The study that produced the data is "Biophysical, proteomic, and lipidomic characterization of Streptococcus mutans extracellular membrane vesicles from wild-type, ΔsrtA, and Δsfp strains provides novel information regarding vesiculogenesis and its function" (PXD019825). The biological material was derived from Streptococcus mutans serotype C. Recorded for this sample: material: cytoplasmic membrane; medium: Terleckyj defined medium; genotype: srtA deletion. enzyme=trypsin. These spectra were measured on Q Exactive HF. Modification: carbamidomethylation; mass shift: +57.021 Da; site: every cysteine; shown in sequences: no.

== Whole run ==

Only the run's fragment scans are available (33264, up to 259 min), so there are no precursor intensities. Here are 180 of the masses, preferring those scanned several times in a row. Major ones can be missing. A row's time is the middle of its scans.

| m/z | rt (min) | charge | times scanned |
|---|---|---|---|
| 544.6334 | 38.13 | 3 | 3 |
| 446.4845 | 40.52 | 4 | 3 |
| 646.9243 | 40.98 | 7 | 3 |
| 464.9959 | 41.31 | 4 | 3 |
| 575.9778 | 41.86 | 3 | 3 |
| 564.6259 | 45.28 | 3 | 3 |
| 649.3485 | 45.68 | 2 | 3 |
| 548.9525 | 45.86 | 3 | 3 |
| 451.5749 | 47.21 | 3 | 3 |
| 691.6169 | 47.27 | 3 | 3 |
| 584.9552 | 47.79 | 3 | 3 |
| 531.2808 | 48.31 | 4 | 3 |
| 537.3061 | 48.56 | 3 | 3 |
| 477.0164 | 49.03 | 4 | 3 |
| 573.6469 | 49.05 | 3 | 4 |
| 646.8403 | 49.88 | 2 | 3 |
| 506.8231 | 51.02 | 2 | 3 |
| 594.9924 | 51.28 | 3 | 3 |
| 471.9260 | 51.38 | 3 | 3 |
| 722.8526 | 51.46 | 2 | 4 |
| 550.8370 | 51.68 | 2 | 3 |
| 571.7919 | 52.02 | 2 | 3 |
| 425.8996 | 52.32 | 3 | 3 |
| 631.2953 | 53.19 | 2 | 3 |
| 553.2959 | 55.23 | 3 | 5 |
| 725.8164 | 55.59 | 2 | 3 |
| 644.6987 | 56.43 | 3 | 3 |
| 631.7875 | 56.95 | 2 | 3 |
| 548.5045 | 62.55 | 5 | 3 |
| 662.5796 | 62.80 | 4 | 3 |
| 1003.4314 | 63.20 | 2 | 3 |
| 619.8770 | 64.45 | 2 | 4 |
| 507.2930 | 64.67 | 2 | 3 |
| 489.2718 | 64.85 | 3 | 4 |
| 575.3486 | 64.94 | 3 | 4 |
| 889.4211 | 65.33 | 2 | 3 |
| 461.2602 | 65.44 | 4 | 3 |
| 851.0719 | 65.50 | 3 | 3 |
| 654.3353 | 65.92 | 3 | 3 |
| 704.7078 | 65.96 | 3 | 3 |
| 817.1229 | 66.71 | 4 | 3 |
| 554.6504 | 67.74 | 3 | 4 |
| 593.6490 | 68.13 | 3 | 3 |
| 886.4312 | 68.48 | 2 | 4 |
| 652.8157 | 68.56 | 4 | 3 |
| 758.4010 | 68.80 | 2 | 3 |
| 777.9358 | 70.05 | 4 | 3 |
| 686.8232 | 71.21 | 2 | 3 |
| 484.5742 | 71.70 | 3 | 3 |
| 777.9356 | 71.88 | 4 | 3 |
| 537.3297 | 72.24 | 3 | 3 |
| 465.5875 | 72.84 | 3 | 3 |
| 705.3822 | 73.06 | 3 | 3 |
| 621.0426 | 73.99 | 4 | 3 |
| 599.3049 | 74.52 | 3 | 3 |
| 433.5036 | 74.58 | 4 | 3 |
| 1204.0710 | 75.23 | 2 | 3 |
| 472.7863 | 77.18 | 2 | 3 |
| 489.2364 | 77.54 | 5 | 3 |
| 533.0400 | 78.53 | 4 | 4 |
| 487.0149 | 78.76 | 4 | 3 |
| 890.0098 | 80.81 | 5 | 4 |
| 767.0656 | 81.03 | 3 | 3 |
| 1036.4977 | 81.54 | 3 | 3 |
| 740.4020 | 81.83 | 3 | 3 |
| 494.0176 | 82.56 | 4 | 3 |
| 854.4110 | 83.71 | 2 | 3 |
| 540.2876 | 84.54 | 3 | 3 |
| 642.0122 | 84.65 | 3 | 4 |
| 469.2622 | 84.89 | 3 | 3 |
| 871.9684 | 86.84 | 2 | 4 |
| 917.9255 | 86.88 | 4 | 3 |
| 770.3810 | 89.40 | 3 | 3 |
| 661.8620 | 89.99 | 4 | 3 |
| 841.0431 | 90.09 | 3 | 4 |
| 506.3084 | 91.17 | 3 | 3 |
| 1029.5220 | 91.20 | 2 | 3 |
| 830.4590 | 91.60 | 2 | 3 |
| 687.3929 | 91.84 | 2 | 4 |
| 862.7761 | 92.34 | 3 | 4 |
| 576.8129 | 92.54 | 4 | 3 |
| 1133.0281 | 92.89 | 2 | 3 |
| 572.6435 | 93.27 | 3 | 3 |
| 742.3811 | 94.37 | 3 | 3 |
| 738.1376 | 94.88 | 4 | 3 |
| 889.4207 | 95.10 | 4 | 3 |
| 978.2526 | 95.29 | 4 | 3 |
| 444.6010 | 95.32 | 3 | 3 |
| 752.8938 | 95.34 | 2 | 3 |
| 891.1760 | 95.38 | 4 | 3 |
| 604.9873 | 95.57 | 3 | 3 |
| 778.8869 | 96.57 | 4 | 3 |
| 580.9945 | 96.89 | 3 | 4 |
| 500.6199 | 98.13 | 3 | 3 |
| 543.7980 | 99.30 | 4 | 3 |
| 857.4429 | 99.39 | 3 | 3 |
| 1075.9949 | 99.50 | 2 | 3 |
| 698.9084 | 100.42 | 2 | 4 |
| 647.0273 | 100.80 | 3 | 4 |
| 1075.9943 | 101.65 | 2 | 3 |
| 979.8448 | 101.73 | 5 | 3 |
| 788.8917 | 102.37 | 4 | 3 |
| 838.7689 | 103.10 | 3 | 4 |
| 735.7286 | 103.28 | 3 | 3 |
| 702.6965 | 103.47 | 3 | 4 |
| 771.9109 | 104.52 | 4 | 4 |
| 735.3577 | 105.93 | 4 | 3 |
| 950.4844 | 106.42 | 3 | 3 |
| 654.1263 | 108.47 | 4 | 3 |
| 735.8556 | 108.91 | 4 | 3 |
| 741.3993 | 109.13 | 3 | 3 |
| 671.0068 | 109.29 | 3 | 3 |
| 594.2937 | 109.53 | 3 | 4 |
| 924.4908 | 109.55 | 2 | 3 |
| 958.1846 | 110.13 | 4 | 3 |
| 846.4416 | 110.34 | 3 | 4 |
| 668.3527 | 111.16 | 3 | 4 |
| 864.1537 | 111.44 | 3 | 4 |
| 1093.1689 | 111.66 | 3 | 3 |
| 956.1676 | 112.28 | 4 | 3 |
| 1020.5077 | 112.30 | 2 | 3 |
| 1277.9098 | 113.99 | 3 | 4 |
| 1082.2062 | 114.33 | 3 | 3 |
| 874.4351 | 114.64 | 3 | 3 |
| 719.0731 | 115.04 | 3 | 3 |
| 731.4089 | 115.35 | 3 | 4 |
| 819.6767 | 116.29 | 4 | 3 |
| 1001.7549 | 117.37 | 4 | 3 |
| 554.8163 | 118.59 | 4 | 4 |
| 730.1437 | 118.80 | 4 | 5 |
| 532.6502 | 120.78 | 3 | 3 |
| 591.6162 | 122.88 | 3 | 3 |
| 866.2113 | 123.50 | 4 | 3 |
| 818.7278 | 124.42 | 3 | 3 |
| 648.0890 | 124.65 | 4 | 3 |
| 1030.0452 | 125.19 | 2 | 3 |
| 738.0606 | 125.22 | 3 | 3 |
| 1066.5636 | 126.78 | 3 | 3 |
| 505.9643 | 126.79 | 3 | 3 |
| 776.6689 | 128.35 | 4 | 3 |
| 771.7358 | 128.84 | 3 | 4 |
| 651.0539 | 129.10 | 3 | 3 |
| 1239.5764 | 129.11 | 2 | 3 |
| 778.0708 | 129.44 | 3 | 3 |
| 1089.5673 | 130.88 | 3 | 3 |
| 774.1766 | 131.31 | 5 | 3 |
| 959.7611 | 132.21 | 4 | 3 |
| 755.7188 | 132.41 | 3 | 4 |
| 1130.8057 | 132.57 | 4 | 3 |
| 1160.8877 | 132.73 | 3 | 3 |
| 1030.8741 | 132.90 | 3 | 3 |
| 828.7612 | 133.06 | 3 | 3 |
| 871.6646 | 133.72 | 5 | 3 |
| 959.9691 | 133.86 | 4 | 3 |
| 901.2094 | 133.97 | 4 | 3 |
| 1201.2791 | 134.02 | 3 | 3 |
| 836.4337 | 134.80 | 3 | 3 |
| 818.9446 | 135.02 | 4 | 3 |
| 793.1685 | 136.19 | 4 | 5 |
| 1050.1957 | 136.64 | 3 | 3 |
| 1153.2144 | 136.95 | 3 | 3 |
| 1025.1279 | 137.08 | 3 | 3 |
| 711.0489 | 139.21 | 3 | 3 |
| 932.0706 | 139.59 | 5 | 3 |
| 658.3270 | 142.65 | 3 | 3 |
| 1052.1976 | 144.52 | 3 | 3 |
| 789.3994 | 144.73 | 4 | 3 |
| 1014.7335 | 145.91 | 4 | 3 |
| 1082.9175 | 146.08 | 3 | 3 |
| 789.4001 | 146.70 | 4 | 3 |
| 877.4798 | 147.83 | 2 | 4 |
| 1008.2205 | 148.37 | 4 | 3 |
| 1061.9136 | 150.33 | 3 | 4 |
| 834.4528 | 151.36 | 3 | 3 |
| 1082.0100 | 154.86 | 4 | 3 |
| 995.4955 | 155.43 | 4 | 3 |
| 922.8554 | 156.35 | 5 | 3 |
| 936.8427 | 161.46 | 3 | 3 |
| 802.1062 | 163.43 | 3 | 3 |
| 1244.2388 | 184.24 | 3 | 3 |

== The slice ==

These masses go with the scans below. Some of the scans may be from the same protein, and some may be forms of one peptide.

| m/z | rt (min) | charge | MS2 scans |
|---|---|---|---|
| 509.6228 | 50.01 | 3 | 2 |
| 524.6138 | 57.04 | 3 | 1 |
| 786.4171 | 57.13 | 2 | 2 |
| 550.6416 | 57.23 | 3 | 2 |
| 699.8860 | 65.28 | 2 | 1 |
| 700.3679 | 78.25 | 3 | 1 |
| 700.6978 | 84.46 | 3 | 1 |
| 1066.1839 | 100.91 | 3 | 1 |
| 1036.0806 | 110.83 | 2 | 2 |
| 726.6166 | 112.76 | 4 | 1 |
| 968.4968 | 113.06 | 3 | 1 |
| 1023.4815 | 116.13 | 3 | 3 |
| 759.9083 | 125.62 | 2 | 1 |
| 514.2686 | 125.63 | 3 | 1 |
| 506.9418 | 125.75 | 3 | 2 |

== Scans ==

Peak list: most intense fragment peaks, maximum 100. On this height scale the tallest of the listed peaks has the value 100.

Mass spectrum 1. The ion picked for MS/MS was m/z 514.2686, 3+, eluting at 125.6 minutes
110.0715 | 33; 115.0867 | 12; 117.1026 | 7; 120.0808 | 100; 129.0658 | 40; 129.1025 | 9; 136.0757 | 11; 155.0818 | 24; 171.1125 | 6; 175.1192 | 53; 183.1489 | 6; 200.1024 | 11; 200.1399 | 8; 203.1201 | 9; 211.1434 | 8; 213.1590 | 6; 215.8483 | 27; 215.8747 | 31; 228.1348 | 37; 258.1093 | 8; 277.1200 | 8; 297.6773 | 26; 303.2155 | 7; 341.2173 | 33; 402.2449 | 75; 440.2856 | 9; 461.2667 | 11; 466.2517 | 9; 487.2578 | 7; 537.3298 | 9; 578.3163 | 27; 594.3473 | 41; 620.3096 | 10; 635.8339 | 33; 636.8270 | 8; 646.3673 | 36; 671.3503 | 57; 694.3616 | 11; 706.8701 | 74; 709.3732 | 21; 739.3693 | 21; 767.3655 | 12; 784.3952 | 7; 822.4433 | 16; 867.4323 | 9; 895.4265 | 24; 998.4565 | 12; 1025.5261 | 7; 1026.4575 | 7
What each peak is: 175.1192 is y1 +R; 402.2449 is y4 +GGI; 646.3673 is y6 +ML; 635.8339 is y11++; 671.3503 is y12++ +A; 706.8701 is y13++ +A; 129.0658 is b2 +GA; 200.1024 is b3 +A; 620.3096 is b7; 767.3655 is b8 +F; 895.4265 is b9 +Q; 1026.4575 is b10 +M; 739.3693 is a8; 867.4323 is a9; 171.1125 is internal LG; 213.1590 is internal IV; 228.1348 is internal LGG; 341.2173 is internal LGGI; 120.0808 is Imm-F
Leading candidate: GAAADIVFQMLGGIR with a sodium ion in place of a proton (+21.982 Da); the site is not settled (prob. 0.90)
Protein: Inosine-5'-monophosphate dehydrogenase (guaB, A0AAX1K1D5)

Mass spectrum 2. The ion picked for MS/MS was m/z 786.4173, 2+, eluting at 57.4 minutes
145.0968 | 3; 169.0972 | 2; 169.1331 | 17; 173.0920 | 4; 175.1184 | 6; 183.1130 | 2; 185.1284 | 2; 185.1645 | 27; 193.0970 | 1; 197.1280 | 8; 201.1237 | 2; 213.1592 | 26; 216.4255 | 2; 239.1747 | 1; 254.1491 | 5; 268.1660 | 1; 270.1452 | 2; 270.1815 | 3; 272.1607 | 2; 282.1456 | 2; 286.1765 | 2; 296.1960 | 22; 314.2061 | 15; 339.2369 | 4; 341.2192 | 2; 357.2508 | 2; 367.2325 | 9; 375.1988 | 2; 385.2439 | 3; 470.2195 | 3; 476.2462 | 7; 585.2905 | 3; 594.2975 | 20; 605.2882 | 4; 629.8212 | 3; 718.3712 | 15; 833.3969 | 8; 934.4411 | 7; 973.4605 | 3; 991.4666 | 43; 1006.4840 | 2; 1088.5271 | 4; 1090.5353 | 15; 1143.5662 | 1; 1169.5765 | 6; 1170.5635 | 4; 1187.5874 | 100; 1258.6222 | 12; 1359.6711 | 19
What each peak is: 175.1184 is y1 +R; 375.1988 is y3 +AE; 476.2462 is y4 +T; 605.2882 is y5 +E; 718.3712 is y6 +L; 833.3969 is y7 +D; 934.4411 is y8 +T; 991.4666 is y9 +G; 1090.5353 is y10 +V; 1187.5874 is y11 +P; 594.2975 is y11++; 1258.6222 is y12 +A; 629.8212 is y12++; 1359.6711 is y13 +T; 213.1592 is b2 +LV; 314.2061 is b3 +T; 385.2439 is b4 +A; 973.4605 is y9-H2O; 1169.5765 is y11-H2O; 1170.5635 is y11-NH3; 585.2905 is y11-H2O++; 296.1960 is b3-H2O; 367.2325 is b4-H2O; 185.1645 is a2; 357.2508 is a4; 145.0968 is internal TA-CO; 169.0972 is internal AP; 169.1331 is internal PV-CO; 173.0920 is internal TA; 183.1130 is internal VT-H2O; 197.1280 is internal PV; 201.1237 is internal VT; 254.1491 is internal PVG; 268.1660 is internal APV; 270.1452 is internal TAP; 272.1607 is internal VTA
Leading candidate: LVTAPVGTDLETAER (prob. 0.99)
Protein: Inosine-5'-monophosphate dehydrogenase (guaB, A0AAX1K1D5)

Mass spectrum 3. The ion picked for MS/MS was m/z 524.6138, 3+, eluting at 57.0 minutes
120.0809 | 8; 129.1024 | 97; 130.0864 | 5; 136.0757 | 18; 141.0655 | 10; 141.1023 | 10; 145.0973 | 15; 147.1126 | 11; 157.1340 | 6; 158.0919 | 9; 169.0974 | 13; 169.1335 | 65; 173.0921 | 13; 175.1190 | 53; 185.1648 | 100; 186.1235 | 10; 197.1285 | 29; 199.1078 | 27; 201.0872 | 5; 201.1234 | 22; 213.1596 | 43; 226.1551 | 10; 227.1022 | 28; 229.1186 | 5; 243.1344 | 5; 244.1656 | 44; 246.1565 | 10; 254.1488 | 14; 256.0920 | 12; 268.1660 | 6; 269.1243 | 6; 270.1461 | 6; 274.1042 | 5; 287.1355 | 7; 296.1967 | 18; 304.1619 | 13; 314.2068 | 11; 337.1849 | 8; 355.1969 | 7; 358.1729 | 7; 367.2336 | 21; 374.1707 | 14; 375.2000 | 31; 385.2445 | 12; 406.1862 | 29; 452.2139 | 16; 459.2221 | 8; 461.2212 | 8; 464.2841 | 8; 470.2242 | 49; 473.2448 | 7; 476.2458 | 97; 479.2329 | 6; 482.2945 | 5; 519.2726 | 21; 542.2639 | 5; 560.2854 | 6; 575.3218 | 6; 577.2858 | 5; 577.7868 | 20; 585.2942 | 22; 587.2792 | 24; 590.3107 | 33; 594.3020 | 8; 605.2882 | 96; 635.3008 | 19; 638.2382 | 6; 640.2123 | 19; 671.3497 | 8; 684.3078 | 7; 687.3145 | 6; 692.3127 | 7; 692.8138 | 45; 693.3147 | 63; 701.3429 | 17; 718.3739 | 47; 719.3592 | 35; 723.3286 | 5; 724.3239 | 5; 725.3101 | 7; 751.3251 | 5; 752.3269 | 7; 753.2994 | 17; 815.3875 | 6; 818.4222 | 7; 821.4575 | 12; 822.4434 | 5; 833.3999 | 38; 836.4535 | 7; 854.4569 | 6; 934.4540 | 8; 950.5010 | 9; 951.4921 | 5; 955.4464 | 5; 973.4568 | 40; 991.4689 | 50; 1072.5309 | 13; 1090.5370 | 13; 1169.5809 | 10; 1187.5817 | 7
Same neutral mass as scan 2, at another charge and at about the same time. Shared peaks include that scan's y5, y6, y7, y8, y9, y10, y11 and y11++.
What each peak is: 175.1190 is y1 +R; 304.1619 is y2 +E; 375.2000 is y3 +A; 476.2458 is y4 +T; 605.2882 is y5 +E; 718.3739 is y6 +L; 833.3999 is y7 +D; 934.4540 is y8 +T; 991.4689 is y9 +G; 1090.5370 is y10 +V; 1187.5817 is y11 +P; 594.3020 is y11++; 213.1596 is b2 +LV; 314.2068 is b3 +T; 385.2445 is b4 +A; 482.2945 is b5 +P; 854.4569 is b9; 158.0919 is y1-NH3; 287.1355 is y2-NH3; 358.1729 is y3-NH3; 459.2221 is y4-NH3; 587.2792 is y5-H2O; 701.3429 is y6-NH3; 815.3875 is y7-H2O; 973.4568 is y9-H2O; 1072.5309 is y10-H2O; 1169.5809 is y11-H2O; 585.2942 is y11-H2O++; 296.1967 is b3-H2O; 367.2336 is b4-H2O; 464.2841 is b5-H2O; 836.4535 is b9-H2O; 185.1648 is a2; 141.1023 is internal AP-CO; 145.0973 is internal TA-CO; 169.0974 is internal AP; 169.1335 is internal PV-CO; 173.0921 is internal TA; 197.1285 is internal PV; 201.0872 is internal AE; 201.1234 is internal VT; 229.1186 is internal DL; 243.1344 is internal LE; 254.1488 is internal PVG; 256.0920 is internal GTD-H2O; 268.1660 is internal APV; 270.1461 is internal TAP; 274.1042 is internal GTD; 355.1969 is internal PVGT; 470.2242 is internal PVGTD
Leading candidate: LVTAPVGTDLETAER (prob. 0.99)
Protein: Inosine-5'-monophosphate dehydrogenase (guaB, A0AAX1K1D5)

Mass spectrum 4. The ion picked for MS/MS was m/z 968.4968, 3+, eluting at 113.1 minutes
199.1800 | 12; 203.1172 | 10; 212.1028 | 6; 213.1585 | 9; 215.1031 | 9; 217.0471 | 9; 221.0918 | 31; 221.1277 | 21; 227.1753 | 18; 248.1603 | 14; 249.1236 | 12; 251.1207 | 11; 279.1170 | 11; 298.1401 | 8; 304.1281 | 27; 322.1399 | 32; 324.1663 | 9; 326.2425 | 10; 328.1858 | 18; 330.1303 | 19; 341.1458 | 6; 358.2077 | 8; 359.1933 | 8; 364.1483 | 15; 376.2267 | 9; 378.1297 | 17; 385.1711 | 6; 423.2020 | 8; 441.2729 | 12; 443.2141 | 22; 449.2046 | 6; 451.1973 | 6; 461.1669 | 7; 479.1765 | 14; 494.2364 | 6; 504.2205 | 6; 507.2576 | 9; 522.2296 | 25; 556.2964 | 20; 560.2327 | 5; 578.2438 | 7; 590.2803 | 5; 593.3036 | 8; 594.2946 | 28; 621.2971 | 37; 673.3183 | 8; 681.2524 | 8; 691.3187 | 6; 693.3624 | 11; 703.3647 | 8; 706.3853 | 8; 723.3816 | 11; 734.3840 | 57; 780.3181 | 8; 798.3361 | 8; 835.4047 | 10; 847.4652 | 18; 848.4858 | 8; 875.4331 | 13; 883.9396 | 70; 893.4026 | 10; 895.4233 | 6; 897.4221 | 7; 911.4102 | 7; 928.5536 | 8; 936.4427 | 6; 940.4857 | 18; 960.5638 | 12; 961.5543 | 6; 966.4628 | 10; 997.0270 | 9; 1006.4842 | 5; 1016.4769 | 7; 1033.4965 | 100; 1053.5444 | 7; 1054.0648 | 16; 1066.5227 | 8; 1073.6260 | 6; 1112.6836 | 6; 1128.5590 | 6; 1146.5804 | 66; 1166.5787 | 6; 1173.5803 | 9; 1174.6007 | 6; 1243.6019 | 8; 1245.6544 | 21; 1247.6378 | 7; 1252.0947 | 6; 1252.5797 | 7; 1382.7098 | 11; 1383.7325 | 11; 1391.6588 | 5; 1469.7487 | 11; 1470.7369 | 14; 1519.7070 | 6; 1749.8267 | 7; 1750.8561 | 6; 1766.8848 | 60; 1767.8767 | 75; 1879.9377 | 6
What each peak is: 248.1603 is y2 +TK; 507.2576 is y4 +MQ; 594.2946 is y5 +S; 693.3624 is y6 +V; 936.4427 is y8 +NE; 1033.4965 is y9 +P; 1146.5804 is y10 +L; 1245.6544 is y11 +V; 1382.7098 is y12 +H; 1469.7487 is y13 +S; 835.4047 is y15++ +AE; 1766.8848 is y16 +P; 883.9396 is y16++; 1879.9377 is y17 +I; 940.4857 is y17++; 997.0270 is y18++ +L; 221.0918 is b2 +GY; 322.1399 is b3 +T; 798.3361 is b7; 911.4102 is b8 +L; 358.2077 is y3-H2O; 359.1933 is y3-NH3; 1016.4769 is y9-NH3; 1128.5590 is y10-H2O; 1749.8267 is y16-NH3; 875.4331 is y16-NH3++; 304.1281 is b3-H2O; 451.1973 is b4-H2O; 681.2524 is b6-H2O; 780.3181 is b7-H2O; 893.4026 is b8-H2O; 1006.4842 is b9-H2O; 199.1800 is internal LL-CO; 212.1028 is internal PN; 213.1585 is internal VL; 215.1031 is internal DV; 221.1277 is internal TF-CO; 227.1753 is internal LL; 249.1236 is internal TF; 298.1401 is internal PAE; 324.1663 is internal SHV; 326.2425 is internal VLL; 328.1858 is internal DVL; 330.1303 is internal DDV; 341.1458 is internal PNE; 364.1483 is internal TFD; 378.1297 is internal FDD; 385.1711 is internal PAES; 441.2729 is internal DVLL; 443.2141 is internal DDVL; 479.1765 is internal TFDD; 522.2296 is internal PAESH; 621.2971 is internal PAESHV; 1767.8767 is y16 13C
Leading candidate: GYTFDDVLLIPAESHVLPNEVSMQTK (prob. 0.90)
Protein: Inosine-5'-monophosphate dehydrogenase (guaB, A0AAX1K1D5)

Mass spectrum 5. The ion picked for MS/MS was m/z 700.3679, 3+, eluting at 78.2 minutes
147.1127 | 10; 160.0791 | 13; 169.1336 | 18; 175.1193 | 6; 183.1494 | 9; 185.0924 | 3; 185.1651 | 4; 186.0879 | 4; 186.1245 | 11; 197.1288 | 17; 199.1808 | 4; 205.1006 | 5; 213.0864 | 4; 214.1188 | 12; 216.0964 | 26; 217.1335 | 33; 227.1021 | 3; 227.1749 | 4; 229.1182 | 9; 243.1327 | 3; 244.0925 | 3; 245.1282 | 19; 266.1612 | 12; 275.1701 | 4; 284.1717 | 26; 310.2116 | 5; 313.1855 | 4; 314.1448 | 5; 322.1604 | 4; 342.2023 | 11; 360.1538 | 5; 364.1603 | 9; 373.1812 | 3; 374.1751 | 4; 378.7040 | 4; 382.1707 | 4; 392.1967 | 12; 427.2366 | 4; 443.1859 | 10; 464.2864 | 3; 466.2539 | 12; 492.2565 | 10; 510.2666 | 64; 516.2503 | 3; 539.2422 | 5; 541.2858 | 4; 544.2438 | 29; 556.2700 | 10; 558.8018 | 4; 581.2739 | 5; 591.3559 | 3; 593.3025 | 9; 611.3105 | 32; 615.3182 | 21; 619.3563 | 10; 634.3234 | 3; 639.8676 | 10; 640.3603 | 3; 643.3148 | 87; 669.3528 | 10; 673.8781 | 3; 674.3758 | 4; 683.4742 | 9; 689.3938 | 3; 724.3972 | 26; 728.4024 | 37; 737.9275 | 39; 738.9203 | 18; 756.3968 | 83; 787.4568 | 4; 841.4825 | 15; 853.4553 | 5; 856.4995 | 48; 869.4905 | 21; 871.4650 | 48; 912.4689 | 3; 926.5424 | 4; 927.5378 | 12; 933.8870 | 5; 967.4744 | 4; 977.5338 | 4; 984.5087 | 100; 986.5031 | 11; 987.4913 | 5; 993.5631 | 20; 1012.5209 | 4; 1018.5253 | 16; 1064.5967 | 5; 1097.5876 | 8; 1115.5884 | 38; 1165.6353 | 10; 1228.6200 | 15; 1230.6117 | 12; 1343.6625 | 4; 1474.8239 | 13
What each peak is: 147.1127 is y1 +K; 284.1717 is y2 +H; 510.2666 is y4 +PE; 611.3105 is y5 +T; 724.3972 is y6 +L; 871.4650 is y7 +F; 1018.5253 is y8 +F; 1115.5884 is y9 +P; 1230.6117 is y10 +D; 373.1812 is b3 +RSE; 544.2438 is b5 +NG; 643.3148 is b6 +V; 322.1604 is b6++; 756.3968 is b7 +I; 378.7040 is b7++; 869.4905 is b8 +I; 984.5087 is b9 +D; 541.2858 is b10++ +P; 1228.6200 is b11 +F; 266.1612 is y2-H2O; 492.2565 is y4-H2O; 593.3025 is y5-H2O; 853.4553 is y7-H2O; 427.2366 is y7-H2O++; 1097.5876 is y9-H2O; 967.4744 is b9-NH3; 516.2503 is a5; 615.3182 is a6; 728.4024 is a7; 841.4825 is a8; 185.0924 is internal DP-CO; 199.1808 is internal II-CO; 213.0864 is internal DP; 216.0964 is internal EN-CO; 217.1335 is internal PF-CO; 227.1021 is internal PE; 227.1749 is internal II; 229.1182 is internal ID; 244.0925 is internal EN; 245.1282 is internal PF; 342.2023 is internal IID; 360.1538 is internal DPF; 364.1603 is internal PEH; 392.1967 is internal PFF
Leading candidate: RSENGVIIDPFFLTPEHK (prob. 0.99)
Protein: Inosine-5'-monophosphate dehydrogenase (guaB, A0AAX1K1D5)

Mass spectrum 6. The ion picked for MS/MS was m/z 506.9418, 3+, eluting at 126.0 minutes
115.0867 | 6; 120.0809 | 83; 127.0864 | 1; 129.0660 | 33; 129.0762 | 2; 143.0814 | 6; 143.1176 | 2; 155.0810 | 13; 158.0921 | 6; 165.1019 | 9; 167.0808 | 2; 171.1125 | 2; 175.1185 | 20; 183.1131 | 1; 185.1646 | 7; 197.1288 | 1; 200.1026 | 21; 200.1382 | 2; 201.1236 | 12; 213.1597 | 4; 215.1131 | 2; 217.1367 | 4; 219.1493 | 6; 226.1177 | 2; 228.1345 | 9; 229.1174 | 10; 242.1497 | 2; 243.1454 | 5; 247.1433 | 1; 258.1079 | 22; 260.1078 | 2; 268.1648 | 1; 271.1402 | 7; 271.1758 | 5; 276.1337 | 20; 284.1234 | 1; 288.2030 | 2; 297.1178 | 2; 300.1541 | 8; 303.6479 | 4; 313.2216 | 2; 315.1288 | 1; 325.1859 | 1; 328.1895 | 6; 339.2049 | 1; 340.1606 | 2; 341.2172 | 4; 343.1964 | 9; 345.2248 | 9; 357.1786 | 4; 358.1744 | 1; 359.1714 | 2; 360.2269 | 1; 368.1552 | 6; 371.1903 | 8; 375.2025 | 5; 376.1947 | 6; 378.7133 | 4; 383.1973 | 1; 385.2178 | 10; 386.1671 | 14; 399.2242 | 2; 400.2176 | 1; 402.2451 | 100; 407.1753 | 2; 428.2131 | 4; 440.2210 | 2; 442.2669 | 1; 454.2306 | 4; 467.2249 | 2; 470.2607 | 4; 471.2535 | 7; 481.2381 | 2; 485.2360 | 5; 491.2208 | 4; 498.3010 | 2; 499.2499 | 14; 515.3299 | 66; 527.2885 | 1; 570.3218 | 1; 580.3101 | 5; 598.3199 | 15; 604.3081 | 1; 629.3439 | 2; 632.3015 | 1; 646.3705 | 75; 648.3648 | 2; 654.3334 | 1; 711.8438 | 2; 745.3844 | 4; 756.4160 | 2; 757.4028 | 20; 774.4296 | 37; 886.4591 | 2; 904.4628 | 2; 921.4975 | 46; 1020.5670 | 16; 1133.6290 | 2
Relative to scan 1, the neutral mass is about 21.98 Da lighter. Recurring here: that scan's b2, b3, y1, y4 and y6. Moved by the same mass: scan 1's b7 to 598.3199, b8 to 745.3844.
What each peak is: 175.1185 is y1 +R; 288.2030 is y2 +I; 345.2248 is y3 +G; 402.2451 is y4 +G; 515.3299 is y5 +L; 646.3705 is y6 +M; 774.4296 is y7 +Q; 921.4975 is y8 +F; 1020.5670 is y9 +V; 129.0660 is b2 +GA; 200.1026 is b3 +A; 271.1402 is b4 +A; 386.1671 is b5 +D; 499.2499 is b6 +I; 598.3199 is b7 +V; 745.3844 is b8 +F; 158.0921 is y1-NH3; 271.1758 is y2-NH3; 385.2178 is y4-NH3; 498.3010 is y5-NH3; 629.3439 is y6-NH3; 757.4028 is y7-NH3; 904.4628 is y8-NH3; 368.1552 is b5-H2O; 481.2381 is b6-H2O; 580.3101 is b7-H2O; 243.1454 is a4; 358.1744 is a5; 471.2535 is a6; 570.3218 is a7; 115.0867 is internal AA-CO; 143.0814 is internal AA; 143.1176 is internal LG-CO; 171.1125 is internal LG; 185.1646 is internal IV-CO; 201.1236 is internal DI-CO; 213.1597 is internal IV; 219.1493 is internal VF-CO; 228.1345 is internal LGG; 229.1174 is internal DI; 247.1433 is internal VF; 258.1079 is internal AAD; 260.1078 is internal QM; 276.1337 is internal FQ; 300.1541 is internal ADI; 328.1895 is internal DIV; 341.2172 is internal LGGI; 360.2269 is internal IVF; 371.1903 is internal AADI; 375.2025 is internal VFQ; 399.2242 is internal ADIV; 407.1753 is internal FQM; 120.0809 is Imm-F
Leading candidate: GAAADIVFQMLGGIR (prob. 0.99)
Protein: Inosine-5'-monophosphate dehydrogenase (guaB, A0AAX1K1D5)

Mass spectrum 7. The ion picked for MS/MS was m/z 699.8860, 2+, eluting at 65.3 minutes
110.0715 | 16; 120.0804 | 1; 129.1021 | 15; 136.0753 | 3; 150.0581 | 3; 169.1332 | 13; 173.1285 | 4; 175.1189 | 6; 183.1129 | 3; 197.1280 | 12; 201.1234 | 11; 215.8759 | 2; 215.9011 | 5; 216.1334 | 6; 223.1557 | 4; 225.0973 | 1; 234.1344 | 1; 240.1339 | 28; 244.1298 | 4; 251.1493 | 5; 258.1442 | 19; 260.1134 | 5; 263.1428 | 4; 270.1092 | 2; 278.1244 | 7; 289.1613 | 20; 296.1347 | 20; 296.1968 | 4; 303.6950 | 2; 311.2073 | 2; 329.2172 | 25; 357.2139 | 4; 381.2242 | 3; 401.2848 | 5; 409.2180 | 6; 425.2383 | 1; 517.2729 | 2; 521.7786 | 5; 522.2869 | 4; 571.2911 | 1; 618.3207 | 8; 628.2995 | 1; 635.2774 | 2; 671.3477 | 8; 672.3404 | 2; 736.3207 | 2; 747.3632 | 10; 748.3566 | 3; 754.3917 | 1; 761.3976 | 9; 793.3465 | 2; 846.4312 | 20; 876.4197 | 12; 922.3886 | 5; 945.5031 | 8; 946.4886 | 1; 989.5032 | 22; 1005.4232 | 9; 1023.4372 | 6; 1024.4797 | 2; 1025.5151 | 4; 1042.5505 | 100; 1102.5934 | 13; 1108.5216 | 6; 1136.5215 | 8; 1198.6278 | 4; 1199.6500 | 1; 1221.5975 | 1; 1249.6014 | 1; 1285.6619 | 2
What each peak is: 175.1189 is y1 +R; 289.1613 is y2 +N; 517.2729 is y4 +LD; 618.3207 is y5 +T; 747.3632 is y6 +E; 846.4312 is y7 +V; 945.5031 is y8 +V; 1042.5505 is y9 +P; 521.7786 is y9++; 1198.6278 is y11 +GV; 1285.6619 is y12 +S; 201.1234 is b2 +IS; 258.1442 is b3 +G; 357.2139 is b4 +V; 1025.5151 is y9-NH3; 183.1129 is b2-H2O; 240.1339 is b3-H2O; 173.1285 is a2; 329.2172 is a4; 169.1332 is internal VP-CO; 197.1280 is internal VP; 244.1298 is internal SGV; 296.1968 is internal VPV; 425.2383 is internal PVVE
Leading candidate: ISGVPVVETLDNR (prob. 0.99)
Protein: Inosine-5'-monophosphate dehydrogenase (guaB, A0AAX1K1D5)

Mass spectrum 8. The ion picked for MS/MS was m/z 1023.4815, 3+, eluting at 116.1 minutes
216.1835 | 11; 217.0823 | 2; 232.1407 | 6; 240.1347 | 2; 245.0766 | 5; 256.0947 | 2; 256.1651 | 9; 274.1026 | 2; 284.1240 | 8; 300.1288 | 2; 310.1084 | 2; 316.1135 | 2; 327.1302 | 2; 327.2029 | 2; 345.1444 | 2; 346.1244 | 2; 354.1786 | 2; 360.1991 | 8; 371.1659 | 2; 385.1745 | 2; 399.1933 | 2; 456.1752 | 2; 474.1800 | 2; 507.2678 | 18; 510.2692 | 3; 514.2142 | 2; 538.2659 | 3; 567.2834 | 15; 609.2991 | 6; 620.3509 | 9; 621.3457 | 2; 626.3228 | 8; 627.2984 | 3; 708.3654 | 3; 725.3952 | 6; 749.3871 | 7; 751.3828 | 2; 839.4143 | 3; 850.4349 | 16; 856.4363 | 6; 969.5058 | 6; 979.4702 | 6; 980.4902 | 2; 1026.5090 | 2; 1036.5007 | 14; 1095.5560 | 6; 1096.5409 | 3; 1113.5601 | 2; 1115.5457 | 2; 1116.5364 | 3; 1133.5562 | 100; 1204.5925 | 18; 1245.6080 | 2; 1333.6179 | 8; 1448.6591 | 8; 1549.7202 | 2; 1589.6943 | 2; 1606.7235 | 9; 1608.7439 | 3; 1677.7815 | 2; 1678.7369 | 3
What each peak is: 232.1407 is y2 +GR; 360.1991 is y3 +Q; 507.2678 is y4 +F; 620.3509 is y5 +I; 749.3871 is y6 +E; 850.4349 is y7 +T; 979.4702 is y8 +E; 1036.5007 is y9 +G; 1133.5562 is y10 +P; 567.2834 is y10++; 1204.5925 is y11 +A; 1333.6179 is y12 +E; 1448.6591 is y13 +D; 1549.7202 is y14 +T; 1606.7235 is y15 +G; 1677.7815 is y16 +A; 256.1651 is b3 +ALA; 327.2029 is b4 +A; 626.3228 is b8; 725.3952 is b9 +V; 856.4363 is b10 +M; 969.5058 is b11 +L; 1113.5601 is b13 +GS; 1115.5457 is y10-H2O; 1116.5364 is y10-NH3; 1589.6943 is y15-NH3; 538.2659 is b7-NH3; 609.2991 is b8-NH3; 708.3654 is b9-NH3; 839.4143 is b10-NH3; 1095.5560 is b13-H2O; 1096.5409 is b13-NH3; 217.0823 is internal TD; 245.0766 is internal DE; 256.0947 is internal GTD-H2O; 274.1026 is internal GTD; 284.1240 is internal PGE; 300.1288 is internal AGGN; 316.1135 is internal DEA; 346.1244 is internal TDE; 514.2142 is internal PGETE; 627.2984 is internal PGETEI
Leading candidate: ALAAGGNAVMLGSMFAGTDEAPGETEIFQGR (prob. 0.99)
Protein: Inosine-5'-monophosphate dehydrogenase (guaB, A0AAX1K1D5)

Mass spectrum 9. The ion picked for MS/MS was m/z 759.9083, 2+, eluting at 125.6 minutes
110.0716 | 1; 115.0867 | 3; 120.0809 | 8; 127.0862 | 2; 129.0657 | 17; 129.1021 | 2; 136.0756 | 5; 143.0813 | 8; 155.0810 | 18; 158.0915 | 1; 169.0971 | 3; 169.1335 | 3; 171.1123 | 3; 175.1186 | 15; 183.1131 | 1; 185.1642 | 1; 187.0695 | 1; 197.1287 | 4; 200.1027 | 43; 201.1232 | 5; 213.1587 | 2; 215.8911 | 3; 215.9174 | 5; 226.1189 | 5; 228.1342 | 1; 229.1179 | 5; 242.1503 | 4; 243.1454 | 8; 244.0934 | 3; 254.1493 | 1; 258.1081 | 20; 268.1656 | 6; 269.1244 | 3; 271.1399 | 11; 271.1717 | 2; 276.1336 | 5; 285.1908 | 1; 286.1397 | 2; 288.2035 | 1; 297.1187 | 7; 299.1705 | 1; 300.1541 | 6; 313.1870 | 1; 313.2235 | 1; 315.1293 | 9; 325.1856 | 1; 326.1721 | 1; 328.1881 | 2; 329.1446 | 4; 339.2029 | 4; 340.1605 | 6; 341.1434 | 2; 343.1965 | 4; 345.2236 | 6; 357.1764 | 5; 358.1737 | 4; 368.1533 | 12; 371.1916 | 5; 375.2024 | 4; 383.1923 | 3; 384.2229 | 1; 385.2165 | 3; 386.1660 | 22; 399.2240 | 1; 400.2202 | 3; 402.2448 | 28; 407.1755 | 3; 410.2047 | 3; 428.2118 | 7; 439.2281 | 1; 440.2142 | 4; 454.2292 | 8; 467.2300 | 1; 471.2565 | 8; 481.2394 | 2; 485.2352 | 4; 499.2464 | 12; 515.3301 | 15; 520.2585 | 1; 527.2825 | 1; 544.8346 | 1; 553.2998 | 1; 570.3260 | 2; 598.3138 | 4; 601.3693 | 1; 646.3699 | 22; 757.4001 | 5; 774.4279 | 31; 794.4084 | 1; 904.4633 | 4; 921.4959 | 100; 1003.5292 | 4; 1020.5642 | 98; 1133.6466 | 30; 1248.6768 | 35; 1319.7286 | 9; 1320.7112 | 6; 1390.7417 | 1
Same neutral mass as scan 6, at another charge and at about the same time. Shared peaks include scan 6's y2, y3, y4, y5, y6, y7, y8 and y9.
What each peak is: 175.1186 is y1 +R; 288.2035 is y2 +I; 345.2236 is y3 +G; 402.2448 is y4 +G; 515.3301 is y5 +L; 646.3699 is y6 +M; 774.4279 is y7 +Q; 921.4959 is y8 +F; 1020.5642 is y9 +V; 1133.6466 is y10 +I; 1248.6768 is y11 +D; 1390.7417 is y13 +AA; 129.0657 is b2 +GA; 200.1027 is b3 +A; 271.1399 is b4 +A; 386.1660 is b5 +D; 499.2464 is b6 +I; 598.3138 is b7 +V; 158.0915 is y1-NH3; 385.2165 is y4-NH3; 757.4001 is y7-NH3; 904.4633 is y8-NH3; 1003.5292 is y9-NH3; 368.1533 is b5-H2O; 481.2394 is b6-H2O; 243.1454 is a4; 358.1737 is a5; 471.2565 is a6; 570.3260 is a7; 115.0867 is internal AA-CO; 143.0813 is internal AA; 171.1123 is internal LG; 185.1642 is internal IV-CO; 187.0695 is internal AD; 201.1232 is internal DI-CO; 213.1587 is internal IV; 228.1342 is internal LGG; 229.1179 is internal DI; 258.1081 is internal AAD; 276.1336 is internal FQ; 300.1541 is internal ADI; 328.1881 is internal DIV; 329.1446 is internal AAAD; 371.1916 is internal AADI; 375.2024 is internal VFQ; 399.2240 is internal ADIV; 407.1755 is internal FQM; 520.2585 is internal FQML; 120.0809 is Imm-F
Leading candidate: GAAADIVFQMLGGIR (prob. 0.99)
Protein: Inosine-5'-monophosphate dehydrogenase (guaB, A0AAX1K1D5)

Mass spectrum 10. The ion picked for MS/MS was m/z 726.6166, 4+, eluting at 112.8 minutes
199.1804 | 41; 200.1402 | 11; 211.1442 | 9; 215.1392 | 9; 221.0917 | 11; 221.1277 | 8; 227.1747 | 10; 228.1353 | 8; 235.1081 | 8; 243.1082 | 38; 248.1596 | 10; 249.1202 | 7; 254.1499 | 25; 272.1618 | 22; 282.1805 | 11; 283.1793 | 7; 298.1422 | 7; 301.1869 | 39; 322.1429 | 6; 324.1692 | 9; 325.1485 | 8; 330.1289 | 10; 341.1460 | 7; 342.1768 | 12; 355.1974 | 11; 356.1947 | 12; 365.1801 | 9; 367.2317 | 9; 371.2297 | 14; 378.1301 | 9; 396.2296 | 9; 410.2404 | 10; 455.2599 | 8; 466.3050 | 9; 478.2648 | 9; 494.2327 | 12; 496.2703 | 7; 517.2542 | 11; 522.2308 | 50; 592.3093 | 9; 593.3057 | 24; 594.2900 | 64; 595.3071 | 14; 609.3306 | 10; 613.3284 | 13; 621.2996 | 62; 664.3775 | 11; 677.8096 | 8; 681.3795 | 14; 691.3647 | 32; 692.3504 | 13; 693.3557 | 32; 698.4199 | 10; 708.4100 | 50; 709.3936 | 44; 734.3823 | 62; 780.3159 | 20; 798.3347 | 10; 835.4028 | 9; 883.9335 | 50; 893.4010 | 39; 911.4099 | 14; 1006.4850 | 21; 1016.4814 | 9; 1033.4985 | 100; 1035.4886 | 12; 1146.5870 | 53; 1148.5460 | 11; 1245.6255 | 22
The same neutral mass as scan 4, in a different charge state and at about the same time. The peaks in common include scan 4's b8, y2, y5, y6, y9, y10, y15++ and y16++.
What each peak is: 248.1596 is y2 +TK; 594.2900 is y5 +SMQ; 693.3557 is y6 +V; 1033.4985 is y9 +PNE; 517.2542 is y9++; 1146.5870 is y10 +L; 835.4028 is y15++; 883.9335 is y16++ +P; 221.0917 is b2 +GY; 322.1429 is b3 +T; 798.3347 is b7; 911.4099 is b8 +L; 1016.4814 is y9-NH3; 780.3159 is b7-H2O; 893.4010 is b8-H2O; 1006.4850 is b9-H2O; 282.1805 is internal IPA; 330.1289 is internal DDV; 341.1460 is internal PNE; 378.1301 is internal FDD; 522.2308 is internal PAESH; 621.2996 is internal PAESHV
Leading candidate: GYTFDDVLLIPAESHVLPNEVSMQTK (prob. 0.90)
Protein: Inosine-5'-monophosphate dehydrogenase (guaB, A0AAX1K1D5)

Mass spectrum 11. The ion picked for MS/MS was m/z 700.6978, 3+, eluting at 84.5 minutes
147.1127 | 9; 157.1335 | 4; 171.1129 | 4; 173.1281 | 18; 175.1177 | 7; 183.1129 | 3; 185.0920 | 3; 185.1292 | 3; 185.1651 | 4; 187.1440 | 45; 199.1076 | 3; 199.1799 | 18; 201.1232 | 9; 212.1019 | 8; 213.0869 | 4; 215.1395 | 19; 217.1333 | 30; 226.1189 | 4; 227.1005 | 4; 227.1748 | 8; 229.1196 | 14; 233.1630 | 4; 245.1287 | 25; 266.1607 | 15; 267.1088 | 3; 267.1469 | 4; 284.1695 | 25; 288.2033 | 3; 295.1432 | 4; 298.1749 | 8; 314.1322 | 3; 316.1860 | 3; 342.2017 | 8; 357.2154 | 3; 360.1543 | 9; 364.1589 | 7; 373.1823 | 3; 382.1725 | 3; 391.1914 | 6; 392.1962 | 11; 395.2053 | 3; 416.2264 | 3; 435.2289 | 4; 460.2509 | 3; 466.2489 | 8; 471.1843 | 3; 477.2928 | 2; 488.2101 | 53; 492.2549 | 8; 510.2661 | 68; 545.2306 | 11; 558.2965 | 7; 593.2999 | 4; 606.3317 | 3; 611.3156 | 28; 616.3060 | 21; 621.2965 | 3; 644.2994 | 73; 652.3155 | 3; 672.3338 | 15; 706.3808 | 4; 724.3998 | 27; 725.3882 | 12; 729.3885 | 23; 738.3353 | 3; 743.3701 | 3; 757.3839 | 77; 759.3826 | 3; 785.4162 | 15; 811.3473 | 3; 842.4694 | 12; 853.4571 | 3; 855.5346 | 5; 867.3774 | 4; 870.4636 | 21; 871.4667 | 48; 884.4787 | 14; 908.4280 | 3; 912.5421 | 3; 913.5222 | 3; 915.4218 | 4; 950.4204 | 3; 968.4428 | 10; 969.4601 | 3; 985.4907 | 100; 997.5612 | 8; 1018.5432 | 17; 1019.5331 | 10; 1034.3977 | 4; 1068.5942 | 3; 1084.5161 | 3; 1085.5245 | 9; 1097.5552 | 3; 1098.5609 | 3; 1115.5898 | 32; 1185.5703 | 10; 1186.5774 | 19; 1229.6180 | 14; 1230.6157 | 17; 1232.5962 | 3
Relative to scan 5, the neutral mass is about 0.99 Da heavier. The peaks in common include that scan's y2, y4, y5, y6, y7, y8, y9 and y10. Moved by the same mass: that scan's b5 to 545.2306, b6 to 644.2994, b7 to 757.3839, b8 to 870.4636, b9 to 985.4907.
What each peak is: 147.1127 is y1 +K; 284.1695 is y2 +H; 510.2661 is y4 +PE; 611.3156 is y5 +T; 724.3998 is y6 +L; 871.4667 is y7 +F; 1018.5432 is y8 +F; 1115.5898 is y9 +P; 558.2965 is y9++; 1230.6157 is y10 +D; 373.1823 is b3 +RSE; 488.2101 is b4 +N(+0.98); 545.2306 is b5 +G; 644.2994 is b6 +V; 757.3839 is b7 +I; 870.4636 is b8 +I; 985.4907 is b9 +D; 1229.6180 is b11 +PF; 266.1607 is y2-H2O; 267.1469 is y2-NH3; 395.2053 is y3-H2O; 492.2549 is y4-H2O; 593.2999 is y5-H2O; 706.3808 is y6-H2O; 1098.5609 is y9-NH3; 471.1843 is b4-NH3; 616.3060 is a6; 729.3885 is a7; 842.4694 is a8; 171.1129 is internal TP-CO; 185.0920 is internal DP-CO; 187.1440 is internal LT-CO; 199.1076 is internal TP; 199.1799 is internal II-CO; 201.1232 is internal ID-CO; 213.0869 is internal DP; 215.1395 is internal LT; 217.1333 is internal PF-CO; 227.1005 is internal PE; 227.1748 is internal II; 229.1196 is internal ID; 245.1287 is internal PF; 267.1088 is internal EH; 295.1432 is internal FF; 342.2017 is internal IID; 360.1543 is internal DPF; 364.1589 is internal PEH; 392.1962 is internal PFF; 606.3317 is internal PFFLT
Leading candidate: RSEN(+0.98)GVIIDPFFLTPEHK (prob. 0.90)
Protein: Inosine-5'-monophosphate dehydrogenase (guaB, A0AAX1K1D5)

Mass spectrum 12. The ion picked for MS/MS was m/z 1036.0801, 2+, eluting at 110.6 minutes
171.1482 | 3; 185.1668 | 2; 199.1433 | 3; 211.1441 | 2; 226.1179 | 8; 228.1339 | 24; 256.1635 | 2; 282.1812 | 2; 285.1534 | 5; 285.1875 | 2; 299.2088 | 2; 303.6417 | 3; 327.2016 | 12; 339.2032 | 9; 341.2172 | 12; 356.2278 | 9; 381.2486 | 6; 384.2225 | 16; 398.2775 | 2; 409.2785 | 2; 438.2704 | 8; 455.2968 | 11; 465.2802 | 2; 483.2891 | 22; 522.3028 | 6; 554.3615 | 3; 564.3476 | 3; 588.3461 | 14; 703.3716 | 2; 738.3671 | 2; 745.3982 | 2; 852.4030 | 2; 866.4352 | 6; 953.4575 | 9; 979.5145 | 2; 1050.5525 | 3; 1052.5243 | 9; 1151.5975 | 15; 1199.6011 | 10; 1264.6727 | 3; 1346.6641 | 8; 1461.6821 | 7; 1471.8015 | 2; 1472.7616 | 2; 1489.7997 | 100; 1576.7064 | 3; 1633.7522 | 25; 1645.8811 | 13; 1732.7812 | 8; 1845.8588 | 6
What each peak is: 588.3461 is y6; 703.3716 is y7 +D; 866.4352 is y8 +Y; 979.5145 is y9 +I; 1050.5525 is y10 +A; 1151.5975 is y11 +T; 1264.6727 is y12 +I; 1489.7997 is y14 +PQ; 745.3982 is y14++; 1645.8811 is y16 +GV; 199.1433 is b2 +VV; 327.2016 is b4 +AG; 483.2891 is b6 +VG; 1471.8015 is y14-H2O; 1472.7616 is y14-NH3; 465.2802 is b6-H2O; 564.3476 is b7-H2O; 171.1482 is a2; 299.2088 is a4; 455.2968 is a6; 226.1179 is internal PQ; 256.1635 is internal VGV; 285.1534 is internal AGVG; 339.2032 is internal PQI; 438.2704 is internal VPQI
Leading candidate: VVAGVGVPQITAIYDAASIAR (prob. 0.99)
Protein: Inosine-5'-monophosphate dehydrogenase (guaB, A0AAX1K1D5)
Probable co-eluting peptide: VQLVGDDFFVTNTDYLAR [z=2] - 228.1339 is b2; 341.2172 is b3; 522.3028 is y4; 953.4575 is y8; 1199.6011 is y10; 1346.6641 is y11

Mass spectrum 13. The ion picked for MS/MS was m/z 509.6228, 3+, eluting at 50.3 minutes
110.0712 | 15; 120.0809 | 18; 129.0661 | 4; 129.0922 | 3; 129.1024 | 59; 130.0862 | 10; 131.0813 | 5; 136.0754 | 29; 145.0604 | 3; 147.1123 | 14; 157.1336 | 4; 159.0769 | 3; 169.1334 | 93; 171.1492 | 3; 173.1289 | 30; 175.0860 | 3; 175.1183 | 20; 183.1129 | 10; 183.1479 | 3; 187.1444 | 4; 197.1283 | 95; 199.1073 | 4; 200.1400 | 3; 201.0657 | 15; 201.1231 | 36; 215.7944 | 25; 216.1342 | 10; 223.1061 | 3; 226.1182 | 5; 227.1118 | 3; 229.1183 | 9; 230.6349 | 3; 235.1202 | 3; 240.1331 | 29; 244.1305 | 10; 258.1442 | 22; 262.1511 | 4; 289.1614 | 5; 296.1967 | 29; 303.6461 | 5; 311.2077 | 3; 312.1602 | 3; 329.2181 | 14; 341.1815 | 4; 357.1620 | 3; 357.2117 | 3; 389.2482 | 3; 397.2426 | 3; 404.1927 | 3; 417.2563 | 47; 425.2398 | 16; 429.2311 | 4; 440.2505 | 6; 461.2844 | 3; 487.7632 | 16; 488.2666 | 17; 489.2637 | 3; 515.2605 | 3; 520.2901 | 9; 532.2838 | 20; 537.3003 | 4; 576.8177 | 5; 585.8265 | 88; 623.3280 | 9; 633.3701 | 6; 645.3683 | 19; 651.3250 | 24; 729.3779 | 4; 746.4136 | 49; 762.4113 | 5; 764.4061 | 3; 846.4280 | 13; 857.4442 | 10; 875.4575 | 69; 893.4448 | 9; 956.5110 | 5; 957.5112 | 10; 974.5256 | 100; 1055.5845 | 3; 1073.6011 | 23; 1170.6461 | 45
Relative to scan 7, the neutral mass is about 128.09 Da heavier. The peaks in common include scan 7's b2, b3 and b4. Moved by the same mass: scan 7's y2 to 417.2563 (y3 here), y4 to 645.3683 (y5 here), y5 to 746.4136 (y6 here), y6 to 875.4575 (y7 here), y7 to 974.5256 (y8 here).
What each peak is: 147.1123 is y1 +K; 417.2563 is y3 +NR; 532.2838 is y4 +D; 645.3683 is y5 +L; 746.4136 is y6 +T; 875.4575 is y7 +E; 974.5256 is y8 +V; 487.7632 is y8++; 1073.6011 is y9 +V; 537.3003 is y9++; 1170.6461 is y10 +P; 585.8265 is y10++; 201.1231 is b2 +IS; 258.1442 is b3 +G; 357.2117 is b4 +V; 129.1024 is y1-H2O; 130.0862 is y1-NH3; 515.2605 is y4-NH3; 857.4442 is y7-H2O; 429.2311 is y7-H2O++; 956.5110 is y8-H2O; 1055.5845 is y9-H2O; 576.8177 is y10-H2O++; 183.1129 is b2-H2O; 240.1331 is b3-H2O; 173.1289 is a2; 329.2181 is a4; 145.0604 is internal SG; 169.1334 is internal VP-CO; 197.1283 is internal VP; 226.1182 is internal SGV-H2O; 229.1183 is internal VE; 244.1305 is internal SGV; 296.1967 is internal VPV; 341.1815 is internal SGVP; 425.2398 is internal PVVE; 488.2666 is y8++ 13C
Leading candidate: ISGVPVVETLDNRK (prob. 0.99)
Protein: Inosine-5'-monophosphate dehydrogenase (guaB, A0AAX1K1D5)

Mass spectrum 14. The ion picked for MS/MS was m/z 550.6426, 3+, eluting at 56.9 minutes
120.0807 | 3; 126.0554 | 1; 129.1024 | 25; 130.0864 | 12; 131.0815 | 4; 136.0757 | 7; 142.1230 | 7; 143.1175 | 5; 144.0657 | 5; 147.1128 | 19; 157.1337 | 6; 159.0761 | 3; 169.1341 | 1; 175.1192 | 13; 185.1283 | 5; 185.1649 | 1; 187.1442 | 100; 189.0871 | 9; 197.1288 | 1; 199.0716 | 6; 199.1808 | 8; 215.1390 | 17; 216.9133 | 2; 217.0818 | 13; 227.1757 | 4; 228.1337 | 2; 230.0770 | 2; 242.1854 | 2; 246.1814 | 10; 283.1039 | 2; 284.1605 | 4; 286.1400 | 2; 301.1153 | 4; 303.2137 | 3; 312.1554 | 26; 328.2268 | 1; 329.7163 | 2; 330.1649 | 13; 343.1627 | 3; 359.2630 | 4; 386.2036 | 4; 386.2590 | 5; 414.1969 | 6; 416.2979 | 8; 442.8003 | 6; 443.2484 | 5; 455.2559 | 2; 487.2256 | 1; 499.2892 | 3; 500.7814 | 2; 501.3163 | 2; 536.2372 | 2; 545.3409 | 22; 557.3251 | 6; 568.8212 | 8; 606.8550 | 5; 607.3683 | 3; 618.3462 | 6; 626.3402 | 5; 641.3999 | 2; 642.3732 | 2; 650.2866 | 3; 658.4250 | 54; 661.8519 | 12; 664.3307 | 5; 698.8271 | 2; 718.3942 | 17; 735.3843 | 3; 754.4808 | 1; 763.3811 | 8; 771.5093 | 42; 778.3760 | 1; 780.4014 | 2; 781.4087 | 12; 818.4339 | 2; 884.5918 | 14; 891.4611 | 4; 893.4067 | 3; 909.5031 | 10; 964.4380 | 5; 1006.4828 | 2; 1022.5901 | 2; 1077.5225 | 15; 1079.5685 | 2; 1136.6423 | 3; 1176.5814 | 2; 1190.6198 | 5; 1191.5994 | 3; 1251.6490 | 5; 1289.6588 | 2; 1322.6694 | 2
What each peak is: 147.1128 is y1 +K; 246.1814 is y2 +V; 359.2630 is y3 +I; 618.3462 is y6 +SGD; 781.4087 is y7 +Y; 909.5031 is y8 +K; 455.2559 is y8++; 1022.5901 is y9 +I; 1136.6423 is y11 +GG; 568.8212 is y11++; 1251.6490 is y12 +D; 661.8519 is y13++ +A; 718.3942 is y14++ +I; 215.1390 is b2 +TI; 328.2268 is b3 +I; 129.1024 is y1-H2O; 130.0864 is y1-NH3; 197.1288 is b2-H2O; 187.1442 is a2; 228.1337 is internal GGI; 230.0770 is internal DGG; 286.1400 is internal GDI; 301.1153 is internal ADGG; 343.1627 is internal DGGI; 136.0757 is Imm-Y
Leading candidate: TIIADGGIKYSGDIVK (prob. 0.99)
Protein: Inosine-5'-monophosphate dehydrogenase (guaB, A0AAX1K1D5)

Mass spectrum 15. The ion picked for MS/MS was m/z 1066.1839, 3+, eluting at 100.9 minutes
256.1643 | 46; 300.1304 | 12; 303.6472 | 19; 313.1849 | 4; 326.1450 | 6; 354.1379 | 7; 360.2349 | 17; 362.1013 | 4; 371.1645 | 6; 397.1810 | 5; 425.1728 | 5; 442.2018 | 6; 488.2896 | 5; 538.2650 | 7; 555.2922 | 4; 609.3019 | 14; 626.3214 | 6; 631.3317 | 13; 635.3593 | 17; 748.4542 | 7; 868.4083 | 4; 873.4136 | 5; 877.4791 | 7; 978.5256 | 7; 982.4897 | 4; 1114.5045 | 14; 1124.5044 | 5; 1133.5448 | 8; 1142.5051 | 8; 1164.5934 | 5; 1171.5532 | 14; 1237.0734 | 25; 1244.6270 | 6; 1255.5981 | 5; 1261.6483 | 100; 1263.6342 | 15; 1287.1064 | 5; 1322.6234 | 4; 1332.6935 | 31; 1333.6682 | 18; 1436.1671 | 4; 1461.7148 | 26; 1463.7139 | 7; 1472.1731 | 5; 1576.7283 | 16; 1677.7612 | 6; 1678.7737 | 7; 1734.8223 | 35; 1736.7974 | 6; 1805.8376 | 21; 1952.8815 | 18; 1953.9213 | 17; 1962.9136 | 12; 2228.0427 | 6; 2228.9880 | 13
Against scan 8, the neutral mass is about 128.11 Da heavier. Shared peaks include scan 8's b3 and b8. Moved by the same mass: that scan's y4 to 635.3593 (y5 here), y5 to 748.4542 (y6 here), y6 to 877.4791 (y7 here), y7 to 978.5256 (y8 here), y9 to 1164.5934 (y10 here).
What each peak is: 360.2349 is y3 +GRK; 488.2896 is y4 +Q; 635.3593 is y5 +F; 748.4542 is y6 +I; 877.4791 is y7 +E; 978.5256 is y8 +T; 1164.5934 is y10 +GE; 1261.6483 is y11 +P; 631.3317 is y11++; 1332.6935 is y12 +A; 1461.7148 is y13 +E; 1734.8223 is y16 +GTD; 1805.8376 is y17 +A; 2228.0427 is y21; 1114.5045 is y21++; 256.1643 is b3 +ALA; 555.2922 is b7; 626.3214 is b8 +A; 1244.6270 is b14; 538.2650 is b7-NH3; 609.3019 is b8-NH3; 300.1304 is internal AGGN; 313.1849 is internal LAAG
Leading candidate: ALAAGGNAVMLGSMFAGTDEAPGETEIFQGRK (prob. 0.99)
Protein: Inosine-5'-monophosphate dehydrogenase (guaB, A0AAX1K1D5)

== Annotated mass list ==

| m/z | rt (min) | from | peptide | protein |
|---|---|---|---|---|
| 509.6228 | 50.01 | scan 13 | ISGVPVVETLDNRK | guaB |
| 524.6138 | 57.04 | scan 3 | LVTAPVGTDLETAER | guaB |
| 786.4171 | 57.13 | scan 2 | LVTAPVGTDLETAER | guaB |
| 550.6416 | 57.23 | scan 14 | TIIADGGIKYSGDIVK | guaB |
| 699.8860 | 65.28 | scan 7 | ISGVPVVETLDNR | guaB |
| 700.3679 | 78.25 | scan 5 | RSENGVIIDPFFLTPEHK | guaB |
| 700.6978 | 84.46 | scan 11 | RSEN(+0.98)GVIIDPFFLTPEHK | guaB |
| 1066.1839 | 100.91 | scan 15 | ALAAGGNAVMLGSMFAGTDEAPGETEIFQGRK | guaB |
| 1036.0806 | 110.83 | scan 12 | VVAGVGVPQITAIYDAASIAR | guaB |
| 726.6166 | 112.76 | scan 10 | GYTFDDVLLIPAESHVLPNEVSMQTK | guaB |
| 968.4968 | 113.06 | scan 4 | GYTFDDVLLIPAESHVLPNEVSMQTK | guaB |
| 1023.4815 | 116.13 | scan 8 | ALAAGGNAVMLGSMFAGTDEAPGETEIFQGR | guaB |
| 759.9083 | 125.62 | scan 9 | GAAADIVFQMLGGIR | guaB |
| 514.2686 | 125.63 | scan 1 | GAAADIVFQMLGGIR plus a sodium ion in place of a proton (+21.982 Da), site not determined | guaB |
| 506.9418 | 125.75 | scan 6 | GAAADIVFQMLGGIR | guaB |

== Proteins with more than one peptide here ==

- Scans 1, 2, 3, 4, 5, 6, 7, 8, 9, 10, 11, 12, 13, 14 and 15: 10 peptides of Inosine-5'-monophosphate dehydrogenase (guaB, A0AAX1K1D5). These scans cover residues 12-37, 92-109, 122-135, 164-178, 314-334, 339-386 and 431-445 of its 493 residues.